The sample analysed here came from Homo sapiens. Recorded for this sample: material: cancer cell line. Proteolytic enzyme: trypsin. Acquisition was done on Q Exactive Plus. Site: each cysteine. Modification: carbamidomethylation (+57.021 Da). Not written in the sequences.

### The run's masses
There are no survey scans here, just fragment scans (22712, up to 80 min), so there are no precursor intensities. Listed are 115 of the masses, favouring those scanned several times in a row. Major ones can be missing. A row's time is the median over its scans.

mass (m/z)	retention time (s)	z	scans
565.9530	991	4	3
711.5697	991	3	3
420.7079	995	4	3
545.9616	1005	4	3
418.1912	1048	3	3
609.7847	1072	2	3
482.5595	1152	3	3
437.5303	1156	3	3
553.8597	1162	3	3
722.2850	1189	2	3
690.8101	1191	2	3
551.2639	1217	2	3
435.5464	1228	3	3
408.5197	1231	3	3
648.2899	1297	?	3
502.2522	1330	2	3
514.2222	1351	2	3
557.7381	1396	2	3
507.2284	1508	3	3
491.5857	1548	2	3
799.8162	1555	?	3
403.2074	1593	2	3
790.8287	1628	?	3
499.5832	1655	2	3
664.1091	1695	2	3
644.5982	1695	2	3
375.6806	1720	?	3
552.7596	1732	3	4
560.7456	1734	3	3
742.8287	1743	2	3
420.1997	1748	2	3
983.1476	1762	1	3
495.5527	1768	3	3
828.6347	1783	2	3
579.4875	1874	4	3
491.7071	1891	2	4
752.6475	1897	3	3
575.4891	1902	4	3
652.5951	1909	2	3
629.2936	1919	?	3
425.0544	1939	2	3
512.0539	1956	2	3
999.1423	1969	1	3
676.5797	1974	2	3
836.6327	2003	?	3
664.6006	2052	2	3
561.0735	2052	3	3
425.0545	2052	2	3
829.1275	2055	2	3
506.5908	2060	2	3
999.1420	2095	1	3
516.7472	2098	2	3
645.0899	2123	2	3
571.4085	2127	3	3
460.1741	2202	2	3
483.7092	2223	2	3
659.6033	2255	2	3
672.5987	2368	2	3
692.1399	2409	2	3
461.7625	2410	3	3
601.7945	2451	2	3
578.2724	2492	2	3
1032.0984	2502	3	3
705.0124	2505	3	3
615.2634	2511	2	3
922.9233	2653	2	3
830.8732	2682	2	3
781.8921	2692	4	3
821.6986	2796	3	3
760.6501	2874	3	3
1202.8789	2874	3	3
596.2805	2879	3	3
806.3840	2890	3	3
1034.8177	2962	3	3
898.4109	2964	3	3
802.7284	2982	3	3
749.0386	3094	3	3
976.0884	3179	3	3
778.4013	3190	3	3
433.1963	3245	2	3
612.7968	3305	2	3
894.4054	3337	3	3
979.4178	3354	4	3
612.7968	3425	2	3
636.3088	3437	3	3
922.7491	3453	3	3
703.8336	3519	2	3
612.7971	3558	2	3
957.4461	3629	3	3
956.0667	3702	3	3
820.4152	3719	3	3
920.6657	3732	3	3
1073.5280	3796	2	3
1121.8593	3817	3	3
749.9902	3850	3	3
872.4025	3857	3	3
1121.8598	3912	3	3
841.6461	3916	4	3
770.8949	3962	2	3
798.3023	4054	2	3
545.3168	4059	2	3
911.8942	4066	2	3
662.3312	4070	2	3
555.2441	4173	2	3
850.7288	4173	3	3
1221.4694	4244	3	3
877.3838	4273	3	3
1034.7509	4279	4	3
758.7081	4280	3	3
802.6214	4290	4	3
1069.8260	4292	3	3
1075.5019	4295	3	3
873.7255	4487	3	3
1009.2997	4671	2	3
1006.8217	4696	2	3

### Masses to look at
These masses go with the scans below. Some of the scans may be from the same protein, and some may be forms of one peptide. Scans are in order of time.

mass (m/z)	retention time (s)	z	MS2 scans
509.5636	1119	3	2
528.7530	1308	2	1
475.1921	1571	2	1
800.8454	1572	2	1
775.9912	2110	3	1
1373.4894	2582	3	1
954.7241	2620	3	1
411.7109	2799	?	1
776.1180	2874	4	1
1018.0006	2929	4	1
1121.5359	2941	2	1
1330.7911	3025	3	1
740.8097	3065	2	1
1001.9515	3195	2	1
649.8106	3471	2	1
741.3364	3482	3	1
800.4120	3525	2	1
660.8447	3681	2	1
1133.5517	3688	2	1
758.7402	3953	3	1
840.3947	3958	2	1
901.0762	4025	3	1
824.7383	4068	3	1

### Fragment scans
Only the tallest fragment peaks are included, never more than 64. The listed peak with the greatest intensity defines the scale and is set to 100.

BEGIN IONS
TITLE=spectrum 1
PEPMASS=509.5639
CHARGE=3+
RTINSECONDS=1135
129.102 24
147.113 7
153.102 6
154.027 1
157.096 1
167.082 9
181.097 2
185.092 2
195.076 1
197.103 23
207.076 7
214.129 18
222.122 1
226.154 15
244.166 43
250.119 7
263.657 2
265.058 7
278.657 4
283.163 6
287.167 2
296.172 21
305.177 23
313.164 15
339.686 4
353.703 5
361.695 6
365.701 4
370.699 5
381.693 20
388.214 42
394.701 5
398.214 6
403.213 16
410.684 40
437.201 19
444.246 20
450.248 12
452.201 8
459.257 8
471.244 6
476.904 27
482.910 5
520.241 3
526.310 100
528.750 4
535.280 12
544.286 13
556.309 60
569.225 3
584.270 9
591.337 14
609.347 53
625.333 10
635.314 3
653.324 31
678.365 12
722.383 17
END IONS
Call: GRPSKT(+79.97)PS(+79.97)PSQPK 0.99
Fragment ions:
ion	m/z
y1-H2O	129.102
y1	147.113
int PS-CO	157.096
int PS-H2O	167.082
int PS	185.092
b2-NH3	197.103
b2	214.129
y2-H2O	226.154
y2	244.166
b5(2+)	263.657
int PS(+79.97)	265.058
y5(2+)	278.657
b6-H3PO4(2+)	305.177
b7-H3PO4(2+)	353.703
y7-H3PO4(2+)	361.695
b4	398.214
y7(2+)	410.684
b8-H3PO4(2+)	437.201
y8-H3PO4(2+)	452.201
y4	459.257
precursor-H3PO4(3+)	476.904
b5	526.310
y5	556.309
b10-H2O(2+)	569.225
b6-H3PO4	609.347
y6-H3PO4	625.333
y7-H3PO4	722.383

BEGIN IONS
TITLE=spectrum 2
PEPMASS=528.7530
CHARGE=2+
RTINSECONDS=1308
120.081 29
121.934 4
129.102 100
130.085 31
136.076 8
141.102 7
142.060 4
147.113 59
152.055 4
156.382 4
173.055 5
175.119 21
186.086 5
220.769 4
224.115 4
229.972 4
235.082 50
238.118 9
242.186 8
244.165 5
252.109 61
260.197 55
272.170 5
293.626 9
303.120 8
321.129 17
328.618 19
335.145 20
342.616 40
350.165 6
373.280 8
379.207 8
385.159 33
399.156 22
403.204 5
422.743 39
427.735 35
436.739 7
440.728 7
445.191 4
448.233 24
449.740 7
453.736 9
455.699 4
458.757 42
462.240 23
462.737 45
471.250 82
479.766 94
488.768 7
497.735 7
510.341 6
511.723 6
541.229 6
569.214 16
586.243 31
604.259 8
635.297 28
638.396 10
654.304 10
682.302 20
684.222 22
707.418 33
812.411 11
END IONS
Call: NHS(+79.97)QHILK 0.99
Fragment ions:
ion	m/z
y1-H2O	129.102
y1-NH3	130.085
y1	147.113
a2	224.115
b2-NH3	235.082
y2-H2O	242.186
b2	252.109
y2	260.197
b5-H3PO4(2+)	293.626
b3-H3PO4	321.129
b5(2+)	342.616
b6-H3PO4(2+)	350.165
y3	373.280
int QHI	379.207
b6(2+)	399.156
y6(2+)	403.204
y7-H3PO4(2+)	422.743
b7(2+)	455.699
precursor-H3PO4(2+)	479.766
y4	510.341
b5-H3PO4	586.243
y5	638.396
b5	684.222
y6-H3PO4	707.418
b7-H3PO4	812.411

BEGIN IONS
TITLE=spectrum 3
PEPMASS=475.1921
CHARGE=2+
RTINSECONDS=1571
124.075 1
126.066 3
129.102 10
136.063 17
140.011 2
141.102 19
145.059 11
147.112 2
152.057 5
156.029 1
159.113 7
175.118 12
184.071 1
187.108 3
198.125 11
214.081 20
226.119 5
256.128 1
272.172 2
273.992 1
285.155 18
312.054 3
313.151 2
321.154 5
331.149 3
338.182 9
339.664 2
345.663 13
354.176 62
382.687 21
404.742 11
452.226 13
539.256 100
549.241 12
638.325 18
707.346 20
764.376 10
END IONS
Call: SGS(+79.97)VSNYR 0.99
Fragment ions:
ion	m/z
b2	145.059
int VS-CO	159.113
y1	175.118
int VS	187.108
b3-H3PO4	214.081
b4-H3PO4	313.151
y2-NH3	321.154
y2	338.182
y6-H3PO4(2+)	354.176
y7-H3PO4(2+)	382.687
y3	452.226
y4	539.256
y5	638.325
y6-H3PO4	707.346

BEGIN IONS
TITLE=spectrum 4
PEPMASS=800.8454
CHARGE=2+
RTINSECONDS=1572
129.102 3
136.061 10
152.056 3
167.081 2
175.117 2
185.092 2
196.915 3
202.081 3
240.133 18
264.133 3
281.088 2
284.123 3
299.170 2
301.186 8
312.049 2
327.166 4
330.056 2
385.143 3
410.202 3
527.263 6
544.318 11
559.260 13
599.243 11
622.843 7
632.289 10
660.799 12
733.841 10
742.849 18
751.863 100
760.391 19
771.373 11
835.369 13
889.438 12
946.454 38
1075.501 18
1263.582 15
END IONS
Call: S(+79.97)LGSTEGESESRPGK 0.99
Fragment ions:
ion	m/z
y1-H2O	129.102
b3-H3PO4	240.133
b2	281.088
y3	301.186
b4-H3PO4	327.166
y5	544.318
y12(2+)	632.289
y13(2+)	660.799
precursor-H3PO4(2+)	751.863
y7	760.391
y8	889.438
y9	946.454
y10	1075.501
y12	1263.582

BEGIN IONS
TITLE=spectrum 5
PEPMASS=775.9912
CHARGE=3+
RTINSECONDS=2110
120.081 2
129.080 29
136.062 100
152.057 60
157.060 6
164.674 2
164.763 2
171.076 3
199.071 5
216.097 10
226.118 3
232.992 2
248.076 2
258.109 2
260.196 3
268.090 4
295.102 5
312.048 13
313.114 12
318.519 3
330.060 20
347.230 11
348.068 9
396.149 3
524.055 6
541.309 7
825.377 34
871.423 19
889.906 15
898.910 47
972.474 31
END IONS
Call: AGSSEFDS(+79.97)EHNLTSNEGHSLK 0.85
Fragment ions:
ion	m/z
imm F	120.081
b3	216.097
y2	260.196
y3	347.230
y5	541.309
y15-H3PO4(2+)	825.377
y8	871.423
y16-H3PO4(2+)	898.910
y9	972.474

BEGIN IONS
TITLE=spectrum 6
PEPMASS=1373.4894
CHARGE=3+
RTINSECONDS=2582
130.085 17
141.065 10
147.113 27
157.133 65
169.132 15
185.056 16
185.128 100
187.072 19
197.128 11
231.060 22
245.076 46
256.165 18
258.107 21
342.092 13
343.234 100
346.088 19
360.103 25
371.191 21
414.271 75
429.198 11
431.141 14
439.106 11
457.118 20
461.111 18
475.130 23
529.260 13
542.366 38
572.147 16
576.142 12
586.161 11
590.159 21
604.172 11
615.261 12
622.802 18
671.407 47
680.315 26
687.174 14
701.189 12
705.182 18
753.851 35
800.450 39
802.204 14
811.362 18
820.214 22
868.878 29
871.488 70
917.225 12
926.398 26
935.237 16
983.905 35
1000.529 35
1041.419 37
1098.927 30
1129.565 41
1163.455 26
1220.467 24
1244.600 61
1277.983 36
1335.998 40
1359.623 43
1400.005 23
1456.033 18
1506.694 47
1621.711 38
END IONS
Call: LAADEDDDDDDEEDDDEDDDDDDFDDEEAEEKAPVK 0.99
Fragment ions:
ion	m/z
y1-NH3	130.085
y1	147.113
a2	157.133
int PV-CO	169.132
b2	185.128
int AD	187.072
int PV	197.128
int DD	231.060
int DE	245.076
b3	256.165
int AAD	258.107
int DED-H2O	342.092
y3	343.234
int DDD	346.088
int DED	360.103
b4	371.191
y4	414.271
int ADED	431.141
int DDDD	461.111
int DEDD	475.130
y5	542.366
b6	615.261
y11(2+)	622.802
y6	671.407
y12(2+)	680.315
y13(2+)	753.851
y7	800.450
y14(2+)	811.362
y15(2+)	868.878
y8	871.488
y16(2+)	926.398
y17(2+)	983.905
y9	1000.529
y18(2+)	1041.419
y19(2+)	1098.927
y10	1129.565
y20(2+)	1163.455
y11	1244.600
y23(2+)	1335.998
y12	1359.623
y25-H2O(2+)	1456.033
y13	1506.694
y14	1621.711

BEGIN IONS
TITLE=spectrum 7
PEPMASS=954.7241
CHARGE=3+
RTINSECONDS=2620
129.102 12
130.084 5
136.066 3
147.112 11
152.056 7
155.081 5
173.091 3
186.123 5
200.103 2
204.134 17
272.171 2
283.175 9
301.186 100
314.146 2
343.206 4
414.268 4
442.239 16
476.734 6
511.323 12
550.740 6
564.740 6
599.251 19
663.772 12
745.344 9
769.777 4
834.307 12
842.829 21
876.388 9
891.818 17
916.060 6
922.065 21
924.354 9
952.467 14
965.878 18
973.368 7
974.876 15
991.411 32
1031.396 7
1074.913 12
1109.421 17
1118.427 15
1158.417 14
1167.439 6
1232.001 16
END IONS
Call: GRLDSSEMDHS(+79.97)ENEDYTMSSPLPGK 0.99
Fragment ions:
ion	m/z
y1-H2O	129.102
y1-NH3	130.084
y1	147.112
int PG	155.081
y2-H2O	186.123
y2	204.134
y3-H2O	283.175
y3	301.186
y4	414.268
b4	442.239
y5	511.323
b10(2+)	564.740
b11-H3PO4(2+)	599.251
b12-H3PO4(2+)	663.772
b7	745.344
b13(2+)	769.777
b14(2+)	834.307
b15-H3PO4(2+)	842.829
b8	876.388
b15(2+)	891.818
precursor-H3PO4(3+)	922.065
b16-H3PO4(2+)	924.354
b17-H3PO4(2+)	974.876
b9	991.411
y20(2+)	1167.439

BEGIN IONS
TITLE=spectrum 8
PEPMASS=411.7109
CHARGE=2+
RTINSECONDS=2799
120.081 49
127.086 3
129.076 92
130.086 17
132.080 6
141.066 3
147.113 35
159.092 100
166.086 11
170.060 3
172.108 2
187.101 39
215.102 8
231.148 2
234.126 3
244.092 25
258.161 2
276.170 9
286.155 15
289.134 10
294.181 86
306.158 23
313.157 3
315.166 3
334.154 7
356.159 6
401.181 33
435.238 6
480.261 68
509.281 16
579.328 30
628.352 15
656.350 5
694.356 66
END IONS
Call: GADVWFK 0.90
Fragment ions:
ion	m/z
imm F	120.081
y1-NH3	130.086
y1	147.113
imm W	159.092
int DV	215.102
b3	244.092
int VW-CO	258.161
y2-H2O	276.170
int VW	286.155
y2	294.181
int WF-CO	306.158
int WF	334.154
int DVW	401.181
y3	480.261
y4	579.328
y5	694.356

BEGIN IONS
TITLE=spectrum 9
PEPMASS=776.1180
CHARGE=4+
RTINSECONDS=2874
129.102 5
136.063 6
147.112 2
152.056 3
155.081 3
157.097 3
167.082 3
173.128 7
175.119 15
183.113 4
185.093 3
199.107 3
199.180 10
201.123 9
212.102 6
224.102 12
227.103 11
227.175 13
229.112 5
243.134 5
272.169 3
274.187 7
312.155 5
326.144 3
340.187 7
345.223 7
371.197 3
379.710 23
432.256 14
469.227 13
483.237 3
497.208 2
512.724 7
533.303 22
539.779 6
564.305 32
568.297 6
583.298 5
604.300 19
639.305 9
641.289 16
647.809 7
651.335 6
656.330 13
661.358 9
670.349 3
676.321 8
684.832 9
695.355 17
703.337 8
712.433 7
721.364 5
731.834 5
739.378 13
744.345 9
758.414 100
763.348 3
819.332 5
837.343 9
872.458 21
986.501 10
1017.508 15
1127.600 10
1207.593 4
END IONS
Call: S(+79.97)PGSNSKVPEIEVTVEGPNNNNPQTSAVR 0.55 or SPGSNS(+79.97)KVPEIEVTVEGPNNNNPQTSAVR 0.25 or SPGS(+79.97)NSKVPEIEVTVEGPNNNNPQTSAVR 0.20
Positional isomers that this scan does not fully resolve.
Fragment ions (first sequence):
ion	m/z
int PG	155.081
b2-H3PO4	167.082
int VT-CO	173.128
y1	175.119
int VT-H2O	183.113
int PE-CO	199.107
int VT	201.123
int PN	212.102
b3-H3PO4	224.102
int PE	227.103
int EI	243.134
y2	274.187
int PNN	326.144
int PEI	340.187
y3	345.223
y7-NH3(2+)	371.197
y7(2+)	379.710
y4	432.256
int PEIE	469.227
b10-H3PO4(2+)	483.237
y5	533.303
b11-H3PO4(2+)	539.779
int PEIEV	568.297
b12-H3PO4(2+)	604.300
y12-NH3(2+)	647.809
y6	661.358
y13-NH3(2+)	676.321
y13(2+)	684.832
b8-H3PO4	739.378
b14-H2O(2+)	744.345
y7	758.414
b8-H2O	819.332
b8	837.343
y8	872.458
y9	986.501
b12-H3PO4	1207.593

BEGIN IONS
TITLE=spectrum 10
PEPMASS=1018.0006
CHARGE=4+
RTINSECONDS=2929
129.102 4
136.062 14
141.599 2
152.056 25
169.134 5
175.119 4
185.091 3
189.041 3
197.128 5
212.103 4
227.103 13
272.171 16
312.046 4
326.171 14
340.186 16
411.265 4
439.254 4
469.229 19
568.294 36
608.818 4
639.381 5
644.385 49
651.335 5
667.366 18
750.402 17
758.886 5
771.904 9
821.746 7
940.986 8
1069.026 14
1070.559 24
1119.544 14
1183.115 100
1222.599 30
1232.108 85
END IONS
Call: VPEIEVTVEGPNNNNPQTSAVRT(+79.97)PTQTNGSNVPFKPR 0.55 or VPEIEVTVEGPNNNNPQTS(+79.97)AVRTPTQTNGSNVPFKPR 0.25
Positional isomers that this scan does not fully resolve.
Fragment ions (first sequence):
ion	m/z
a2	169.134
y1	175.119
b2	197.128
int PN	212.103
int PE	227.103
y2	272.171
b3	326.171
int PEI	340.186
b4	439.254
int PEIE	469.229
b5	568.294
y11(2+)	608.818
y5	644.385
b6	667.366
b7-H2O	750.402
y14(2+)	771.904
y22(3+)	821.746
y19(2+)	1069.026
y20-H3PO4(2+)	1070.559
y20(2+)	1119.544
y22-H3PO4(2+)	1183.115
y22(2+)	1232.108

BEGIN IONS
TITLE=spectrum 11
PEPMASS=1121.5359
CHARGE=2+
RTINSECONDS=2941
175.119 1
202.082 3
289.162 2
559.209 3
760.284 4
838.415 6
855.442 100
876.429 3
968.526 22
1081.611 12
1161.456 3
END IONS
Call: (+43.01)-NTNDANSCQIIIPQNQVNR 0.35
Fragment ions:
ion	m/z
y1	175.119
int NS	202.082
y2	289.162
b5	559.209
b7	760.284
y7-NH3	838.415
y7	855.442
y8	968.526
y9	1081.611
b10	1161.456

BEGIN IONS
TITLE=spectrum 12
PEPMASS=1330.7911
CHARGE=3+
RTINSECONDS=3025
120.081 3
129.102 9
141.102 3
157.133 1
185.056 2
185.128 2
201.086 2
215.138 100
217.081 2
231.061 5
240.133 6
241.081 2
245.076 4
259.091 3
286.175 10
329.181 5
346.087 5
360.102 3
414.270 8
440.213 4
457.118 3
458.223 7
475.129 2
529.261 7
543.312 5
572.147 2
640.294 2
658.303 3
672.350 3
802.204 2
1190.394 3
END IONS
Compared with scan 6, the neutral mass is about 128.09 Da lighter. The peaks in common include that scan's b2. Shifted by that mass: scan 6's y3 to 215.138 (y2 here), y4 to 286.175 (y3 here), y5 to 414.270 (y4 here), y6 to 543.312 (y5 here), y7 to 672.350 (y6 here).
Call: LAADEDDDDDDEEDDDEDDDDDDFDDEEAEEKAPV 0.60
Fragment ions:
ion	m/z
imm F	120.081
a2	157.133
b2	185.128
int EA	201.086
y2	215.138
int DE-CO	217.081
int DD	231.061
int EE-H2O	241.081
int DE	245.076
int EE	259.091
y3	286.175
int EKA	329.181
int DDD	346.087
int DED	360.102
y4	414.270
int AEEK	458.223
int DEDD	475.129
y5	543.312
y6	672.350
b11	1190.394

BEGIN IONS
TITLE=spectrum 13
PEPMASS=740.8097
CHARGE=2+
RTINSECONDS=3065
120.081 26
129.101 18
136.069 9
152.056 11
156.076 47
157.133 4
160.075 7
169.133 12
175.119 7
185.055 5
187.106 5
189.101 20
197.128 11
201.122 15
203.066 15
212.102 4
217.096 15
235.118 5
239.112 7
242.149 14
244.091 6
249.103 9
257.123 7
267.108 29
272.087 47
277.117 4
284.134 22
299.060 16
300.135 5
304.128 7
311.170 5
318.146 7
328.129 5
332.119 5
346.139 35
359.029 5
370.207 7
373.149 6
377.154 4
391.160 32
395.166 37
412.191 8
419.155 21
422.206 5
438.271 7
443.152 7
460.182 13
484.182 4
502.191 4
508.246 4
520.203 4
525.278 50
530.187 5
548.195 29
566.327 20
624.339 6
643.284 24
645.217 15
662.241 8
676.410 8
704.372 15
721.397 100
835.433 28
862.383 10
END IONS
Call: SDS(+79.97)FENPVLQQH 0.95 or S(+79.97)DSFENPVLQQH 0.05
Positional isomers that this scan does not fully resolve.
Fragment ions (first sequence):
ion	m/z
imm F	120.081
y1	156.076
int PV-CO	169.133
b2-H2O	185.055
int PV	197.128
b2	203.066
int NP	212.102
int LQ	242.149
int EN	244.091
int QQ	257.123
y2-NH3	267.108
b3-H3PO4	272.087
int FE	277.117
y2	284.134
int NPV	311.170
int LQQ	370.207
int FEN-H2O	373.149
int FEN	391.160
y3-NH3	395.166
y3	412.191
b4-H3PO4	419.155
int PVLQ	438.271
y4-NH3	508.246
y4	525.278
b5-H3PO4	548.195
int PVLQQ	566.327
y5	624.339
b6-H3PO4	662.241
y6-NH3	704.372
y6	721.397
y7	835.433

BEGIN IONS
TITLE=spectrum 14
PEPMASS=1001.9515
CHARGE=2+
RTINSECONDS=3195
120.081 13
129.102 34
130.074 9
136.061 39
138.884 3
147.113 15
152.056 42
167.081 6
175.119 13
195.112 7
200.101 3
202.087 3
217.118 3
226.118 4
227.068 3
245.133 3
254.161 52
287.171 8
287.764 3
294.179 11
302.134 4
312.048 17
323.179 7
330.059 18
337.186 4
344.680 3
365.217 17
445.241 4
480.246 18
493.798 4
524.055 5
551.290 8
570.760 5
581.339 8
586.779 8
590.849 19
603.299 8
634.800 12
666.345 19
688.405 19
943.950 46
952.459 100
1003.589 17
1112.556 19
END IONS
Call: RPS(+79.97)LDSMENQVSVDAFK 0.85 or RPSLDS(+79.97)MENQVSVDAFK 0.10
Positional isomers that this scan does not fully resolve.
Fragment ions (first sequence):
ion	m/z
imm F	120.081
y1-H2O	129.102
y1	147.113
b2	254.161
y2	294.179
int SVD	302.134
b3-H3PO4	323.179
y3	365.217
y4	480.246
b5-H3PO4	551.290
b10-H3PO4(2+)	570.760
y6	666.345

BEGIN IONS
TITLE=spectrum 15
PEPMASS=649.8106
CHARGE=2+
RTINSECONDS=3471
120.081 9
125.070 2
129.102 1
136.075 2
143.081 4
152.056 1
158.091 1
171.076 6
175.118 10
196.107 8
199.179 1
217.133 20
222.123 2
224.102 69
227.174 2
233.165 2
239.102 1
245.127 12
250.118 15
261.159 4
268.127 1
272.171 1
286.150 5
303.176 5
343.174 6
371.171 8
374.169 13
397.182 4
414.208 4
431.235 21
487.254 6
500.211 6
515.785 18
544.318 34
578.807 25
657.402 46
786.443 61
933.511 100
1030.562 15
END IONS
Call: ST(+79.97)PFELIQQR 0.70 or S(+79.97)TPFELIQQR 0.30
Positional isomers that this scan does not fully resolve.
Fragment ions (first sequence):
ion	m/z
imm F	120.081
y1-NH3	158.091
b2-H3PO4	171.076
y1	175.118
int LI-CO	199.179
int PF-CO	217.133
int LI	227.174
int PF	245.127
b3-H3PO4	268.127
y2-NH3	286.150
y2	303.176
int PFE	374.169
y3-NH3	414.208
y3	431.235
int PFEL	487.254
y8(2+)	515.785
y4	544.318
y5	657.402
y6	786.443
y7	933.511
y8	1030.562

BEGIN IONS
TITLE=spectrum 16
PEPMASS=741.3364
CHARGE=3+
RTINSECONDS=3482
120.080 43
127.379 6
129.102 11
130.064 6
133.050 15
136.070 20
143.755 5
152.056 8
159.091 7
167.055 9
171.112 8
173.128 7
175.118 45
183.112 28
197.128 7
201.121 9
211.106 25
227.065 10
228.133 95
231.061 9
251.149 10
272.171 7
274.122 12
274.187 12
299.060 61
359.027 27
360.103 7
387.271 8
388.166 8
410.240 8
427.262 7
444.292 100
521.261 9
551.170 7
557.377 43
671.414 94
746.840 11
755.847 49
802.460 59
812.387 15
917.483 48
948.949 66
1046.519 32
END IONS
Call: INLCIHS(+79.97)EEEDMNLGLVR 0.99
Fragment ions:
ion	m/z
int LG	171.112
y1	175.118
b2-NH3	211.106
b2	228.133
int IH	251.149
int LC	274.122
y2	274.187
y3	387.271
int NLC	388.166
y4-NH3	427.262
y4	444.292
y5	557.377
y6	671.414
y13-H3PO4(2+)	755.847
y7	802.460
y14-H3PO4(2+)	812.387
y8	917.483
y16-H3PO4(2+)	948.949
y9	1046.519

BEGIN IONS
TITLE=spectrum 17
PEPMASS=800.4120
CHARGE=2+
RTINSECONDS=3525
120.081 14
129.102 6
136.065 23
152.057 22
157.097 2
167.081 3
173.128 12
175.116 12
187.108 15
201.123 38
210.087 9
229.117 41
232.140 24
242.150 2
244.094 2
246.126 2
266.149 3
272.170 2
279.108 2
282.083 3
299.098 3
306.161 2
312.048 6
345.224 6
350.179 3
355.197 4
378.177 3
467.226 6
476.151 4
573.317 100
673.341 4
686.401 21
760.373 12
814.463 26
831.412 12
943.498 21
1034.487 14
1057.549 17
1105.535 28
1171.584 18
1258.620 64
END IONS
Call: DLISNNEQLPMLGR 0.99
Fragment ions:
ion	m/z
y1	175.116
a2	201.123
b2	229.117
y2	232.140
int QL	242.150
int NE	244.094
y3	345.224
y5	573.317
y6	686.401
y7	814.463
y8	943.498
y9	1057.549
y10	1171.584
y11	1258.620

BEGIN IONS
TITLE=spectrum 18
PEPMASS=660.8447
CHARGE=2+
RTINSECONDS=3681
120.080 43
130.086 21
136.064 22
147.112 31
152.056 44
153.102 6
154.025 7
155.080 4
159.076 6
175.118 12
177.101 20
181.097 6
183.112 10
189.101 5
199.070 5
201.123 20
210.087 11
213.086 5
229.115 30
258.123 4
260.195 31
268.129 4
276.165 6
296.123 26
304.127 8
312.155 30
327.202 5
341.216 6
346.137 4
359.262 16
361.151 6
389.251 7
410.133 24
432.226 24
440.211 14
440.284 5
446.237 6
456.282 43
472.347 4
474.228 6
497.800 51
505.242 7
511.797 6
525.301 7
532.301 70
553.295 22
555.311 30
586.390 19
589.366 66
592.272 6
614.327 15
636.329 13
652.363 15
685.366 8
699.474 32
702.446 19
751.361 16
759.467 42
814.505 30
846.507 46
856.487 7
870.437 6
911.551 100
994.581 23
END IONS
Call: LDT(+79.97)PDINIVLK 0.99
Fragment ions:
ion	m/z
y1-NH3	130.086
y1	147.112
a2	201.123
int PD	213.086
b2	229.115
y2	260.195
b3-H3PO4	312.155
int NIV	327.202
int INI	341.216
y3	359.262
b3	410.133
int PDIN	440.211
int INIV	440.284
y8(2+)	456.282
y4	472.347
y9-H3PO4(2+)	497.800
int PDINI	553.295
y10-H3PO4(2+)	555.311
y5	586.390
int PDINIV	652.363
y6	699.474
b7-H3PO4	751.361
y7	814.505
y8	911.551
y9-H3PO4	994.581

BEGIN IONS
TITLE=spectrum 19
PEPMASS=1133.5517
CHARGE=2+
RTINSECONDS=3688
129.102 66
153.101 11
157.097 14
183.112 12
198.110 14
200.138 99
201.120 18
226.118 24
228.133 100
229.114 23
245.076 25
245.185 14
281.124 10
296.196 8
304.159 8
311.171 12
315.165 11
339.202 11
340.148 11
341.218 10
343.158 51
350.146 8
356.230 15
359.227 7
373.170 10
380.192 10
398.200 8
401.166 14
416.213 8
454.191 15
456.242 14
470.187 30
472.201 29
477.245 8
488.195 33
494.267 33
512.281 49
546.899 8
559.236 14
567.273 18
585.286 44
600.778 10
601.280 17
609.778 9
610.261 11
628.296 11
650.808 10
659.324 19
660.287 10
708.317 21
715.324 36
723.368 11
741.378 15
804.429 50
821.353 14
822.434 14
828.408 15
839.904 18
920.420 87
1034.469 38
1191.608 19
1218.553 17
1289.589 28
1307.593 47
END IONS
Call: KINSS(+79.97)PNVNTTASGVEDLNII 0.70 or KINS(+79.97)SPNVNTTASGVEDLNII 0.20
Positional isomers that this scan does not fully resolve.
Fragment ions (first sequence):
ion	m/z
y2	245.185
int PNV	311.171
int INS	315.165
b3-NH3	339.202
y3-H2O	341.218
int DLN	343.158
b3	356.230
y3	359.227
int SGVE	373.170
int GVED	401.166
int VNTT	416.213
int DLNI	456.242
int EDLN	472.201
b5-H3PO4	512.281
b11-H2O(2+)	609.778
b5	610.261
b7	821.353
b8	920.420
b9	1034.469
b11-H2O	1218.553
b12-H2O	1289.589
b12	1307.593

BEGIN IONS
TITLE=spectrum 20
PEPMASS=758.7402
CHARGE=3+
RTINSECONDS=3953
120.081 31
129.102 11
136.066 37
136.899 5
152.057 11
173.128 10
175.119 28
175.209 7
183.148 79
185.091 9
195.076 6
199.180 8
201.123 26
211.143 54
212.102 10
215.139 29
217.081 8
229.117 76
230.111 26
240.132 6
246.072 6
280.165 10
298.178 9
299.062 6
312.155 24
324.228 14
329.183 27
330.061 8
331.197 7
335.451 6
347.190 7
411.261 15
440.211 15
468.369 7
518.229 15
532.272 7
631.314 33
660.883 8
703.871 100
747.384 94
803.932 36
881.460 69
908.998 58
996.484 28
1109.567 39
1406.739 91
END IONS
Call: LDTQPILSPSILDHLINNDR 0.99
Fragment ions:
ion	m/z
y1	175.119
int PI-CO	183.148
int SP	185.091
a2	201.123
int PI	211.143
int TQ-H2O	212.102
int DT	217.081
b2	229.117
int TQ	230.111
int LSP-H2O	280.165
int LSP	298.178
b3-H2O	312.155
int PIL	324.228
int PILS	411.261
b4-H2O	440.211
y4	518.229
y5	631.314
y12(2+)	703.871
y13(2+)	747.384
y14(2+)	803.932
y7	881.460
y16(2+)	908.998
y8	996.484
y9	1109.567
y12	1406.739

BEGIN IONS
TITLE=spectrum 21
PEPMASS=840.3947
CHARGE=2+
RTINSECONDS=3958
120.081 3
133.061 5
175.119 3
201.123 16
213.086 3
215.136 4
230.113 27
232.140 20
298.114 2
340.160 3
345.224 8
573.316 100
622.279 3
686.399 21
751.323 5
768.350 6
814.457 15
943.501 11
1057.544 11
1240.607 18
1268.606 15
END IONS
Against scan 17, the neutral mass is about 79.97 Da heavier. Shared peaks include scan 17's y1, y2, y3, y5, y6, y7, y8 and y9.
Call: DLIS(+79.97)NNEQLPMLGR 0.99
Fragment ions:
ion	m/z
y1	175.119
a2	201.123
y2	232.140
y3	345.224
y5	573.316
y6	686.399
b7-H3PO4	768.350
y7	814.457
y8	943.501
y9	1057.544
y11-H3PO4	1240.607

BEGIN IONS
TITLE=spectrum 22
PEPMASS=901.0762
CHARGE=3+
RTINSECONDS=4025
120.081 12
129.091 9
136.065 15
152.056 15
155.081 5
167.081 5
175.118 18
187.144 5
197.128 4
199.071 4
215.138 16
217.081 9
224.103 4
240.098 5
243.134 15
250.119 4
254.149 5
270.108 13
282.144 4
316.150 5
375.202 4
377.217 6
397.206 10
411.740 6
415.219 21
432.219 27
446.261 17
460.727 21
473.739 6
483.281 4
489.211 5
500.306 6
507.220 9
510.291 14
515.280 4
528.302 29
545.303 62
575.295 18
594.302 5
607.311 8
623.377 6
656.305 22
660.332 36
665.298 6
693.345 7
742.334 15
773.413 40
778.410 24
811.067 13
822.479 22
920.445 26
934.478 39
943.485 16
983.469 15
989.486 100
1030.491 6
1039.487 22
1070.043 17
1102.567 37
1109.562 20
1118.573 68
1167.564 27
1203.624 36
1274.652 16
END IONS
Call: DGPPSALGS(+79.97)RES(+79.97)LATLSELDLGAER 0.50 or DGPPS(+79.97)ALGSRES(+79.97)LATLSELDLGAER 0.35 or DGPPS(+79.97)ALGS(+79.97)RESLATLSELDLGAER 0.10
Positional isomers that this scan does not fully resolve.
Fragment ions (first sequence):
ion	m/z
int GP	155.081
y1	175.118
int TL-CO	187.144
int TL-H2O	197.128
int SE-H2O	199.071
int TL	215.138
int SE	217.081
int EL	243.134
b3	270.108
int PPS	282.144
y3	375.202
y4	432.219
b10-H3PO4(2+)	460.727
b6-H2O	507.220
y5	545.303
y6	660.332
b13-H3PO4(2+)	665.298
y7	773.413
y16(2+)	920.445
y18-H3PO4(2+)	983.469
y9	989.486
y10	1102.567
y22-H3PO4(2+)	1167.564
y11	1203.624
y12	1274.652

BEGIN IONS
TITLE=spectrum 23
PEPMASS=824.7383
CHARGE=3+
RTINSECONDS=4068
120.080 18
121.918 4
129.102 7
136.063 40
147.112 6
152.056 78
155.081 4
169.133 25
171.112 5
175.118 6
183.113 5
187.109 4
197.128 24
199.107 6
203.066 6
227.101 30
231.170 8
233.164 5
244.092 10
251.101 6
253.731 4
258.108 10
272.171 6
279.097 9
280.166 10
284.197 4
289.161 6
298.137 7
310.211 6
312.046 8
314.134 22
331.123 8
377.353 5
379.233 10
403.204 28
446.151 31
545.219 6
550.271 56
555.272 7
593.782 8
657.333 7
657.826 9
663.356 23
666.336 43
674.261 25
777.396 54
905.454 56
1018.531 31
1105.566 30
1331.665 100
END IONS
Call: SDQDVEPVLSAPESLQNLFNNR 0.99
Fragment ions:
ion	m/z
imm F	120.080
int PV-CO	169.133
y1	175.118
int PV	197.128
int EP-CO	199.107
b2	203.066
int EP	227.101
int DQ	244.092
y2	289.161
int APE	298.137
int PVL	310.211
int PES	314.134
b3	331.123
y3	403.204
b4	446.151
b5	545.219
y4	550.271
int PESLQ	555.272
y11-H2O(2+)	657.333
y11-NH3(2+)	657.826
y5	663.356
y11(2+)	666.336
b6	674.261
y6	777.396
y7	905.454
y8	1018.531
y9	1105.566
y11	1331.665

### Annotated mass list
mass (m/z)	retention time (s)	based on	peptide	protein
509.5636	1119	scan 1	GRPSKT(+79.97)PS(+79.97)PSQPK	PDS5B
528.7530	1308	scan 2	NHS(+79.97)QHILK	ARHGAP15
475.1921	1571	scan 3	SGS(+79.97)VSNYR	PRKAA1
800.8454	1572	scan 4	S(+79.97)LGSTEGESESRPGK	RGS14
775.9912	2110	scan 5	AGSSEFDS(+79.97)EHNLTSNEGHSLK	RASAL3
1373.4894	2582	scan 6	LAADEDDDDDDEEDDDEDDDDDDFDDEEAEEKAPVK	NPM1
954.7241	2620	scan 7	GRLDSSEMDHS(+79.97)ENEDYTMSSPLPGK	PDS5B
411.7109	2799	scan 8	GADVWFK	S100A8
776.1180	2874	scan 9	S(+79.97)PGSNSKVPEIEVTVEGPNNNNPQTSAVR (site uncertain)	GTF2I
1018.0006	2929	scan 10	VPEIEVTVEGPNNNNPQTSAVRT(+79.97)PTQTNGSNVPFKPR (uncertain)	GTF2I, if the peptide is right
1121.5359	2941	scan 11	(+43.01)-NTNDANSCQIIIPQNQVNR (only a guess)	GDI2 (or a close relative), if the peptide is right
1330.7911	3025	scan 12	LAADEDDDDDDEEDDDEDDDDDDFDDEEAEEKAPV (uncertain)	NPM1, if the peptide is right
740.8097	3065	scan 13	SDS(+79.97)FENPVLQQH (site uncertain)	XRCC6
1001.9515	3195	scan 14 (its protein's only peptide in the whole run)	RPS(+79.97)LDSMENQVSVDAFK (site uncertain)	RET (rests on one peptide)
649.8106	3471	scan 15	ST(+79.97)PFELIQQR (site uncertain)	PTPN22
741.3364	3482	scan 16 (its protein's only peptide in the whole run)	INLCIHS(+79.97)EEEDMNLGLVR	CCNF (rests on one peptide)
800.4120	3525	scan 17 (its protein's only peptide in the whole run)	DLISNNEQLPMLGR	CD74 (rests on one peptide)
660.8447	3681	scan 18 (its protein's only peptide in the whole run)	LDT(+79.97)PDINIVLK	NKTR (rests on one peptide)
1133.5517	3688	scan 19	KINSS(+79.97)PNVNTTASGVEDLNII (site uncertain)	GTF2I
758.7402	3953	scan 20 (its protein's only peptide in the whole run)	LDTQPILSPSILDHLINNDR	SMG9 (rests on one peptide)
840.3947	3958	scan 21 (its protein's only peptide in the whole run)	DLIS(+79.97)NNEQLPMLGR	CD74 (rests on one peptide)
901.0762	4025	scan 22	DGPPSALGS(+79.97)RES(+79.97)LATLSELDLGAER (site uncertain)	RASAL3
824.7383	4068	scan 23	SDQDVEPVLSAPESLQNLFNNR	VIRMA

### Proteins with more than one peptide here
- Scans 1 and 7: 2 peptides of Sister chromatid cohesion protein PDS5 homolog B (PDS5B, Q9NTI5). These scans cover residues 1172-1196 and 1376-1388 of its 1447 residues.
- Scans 5 and 22: 2 peptides of RAS protein activator like-3 (RASAL3, Q86YV0). These scans cover residues 220-244 and 942-962 of its 1011 residues.
- Scans 9 and 19: 2 peptides of General transcription factor II-I (GTF2I, P78347). These scans cover residues 674-702 and 827-847 of its 998 residues. Scan 10 may belong here too.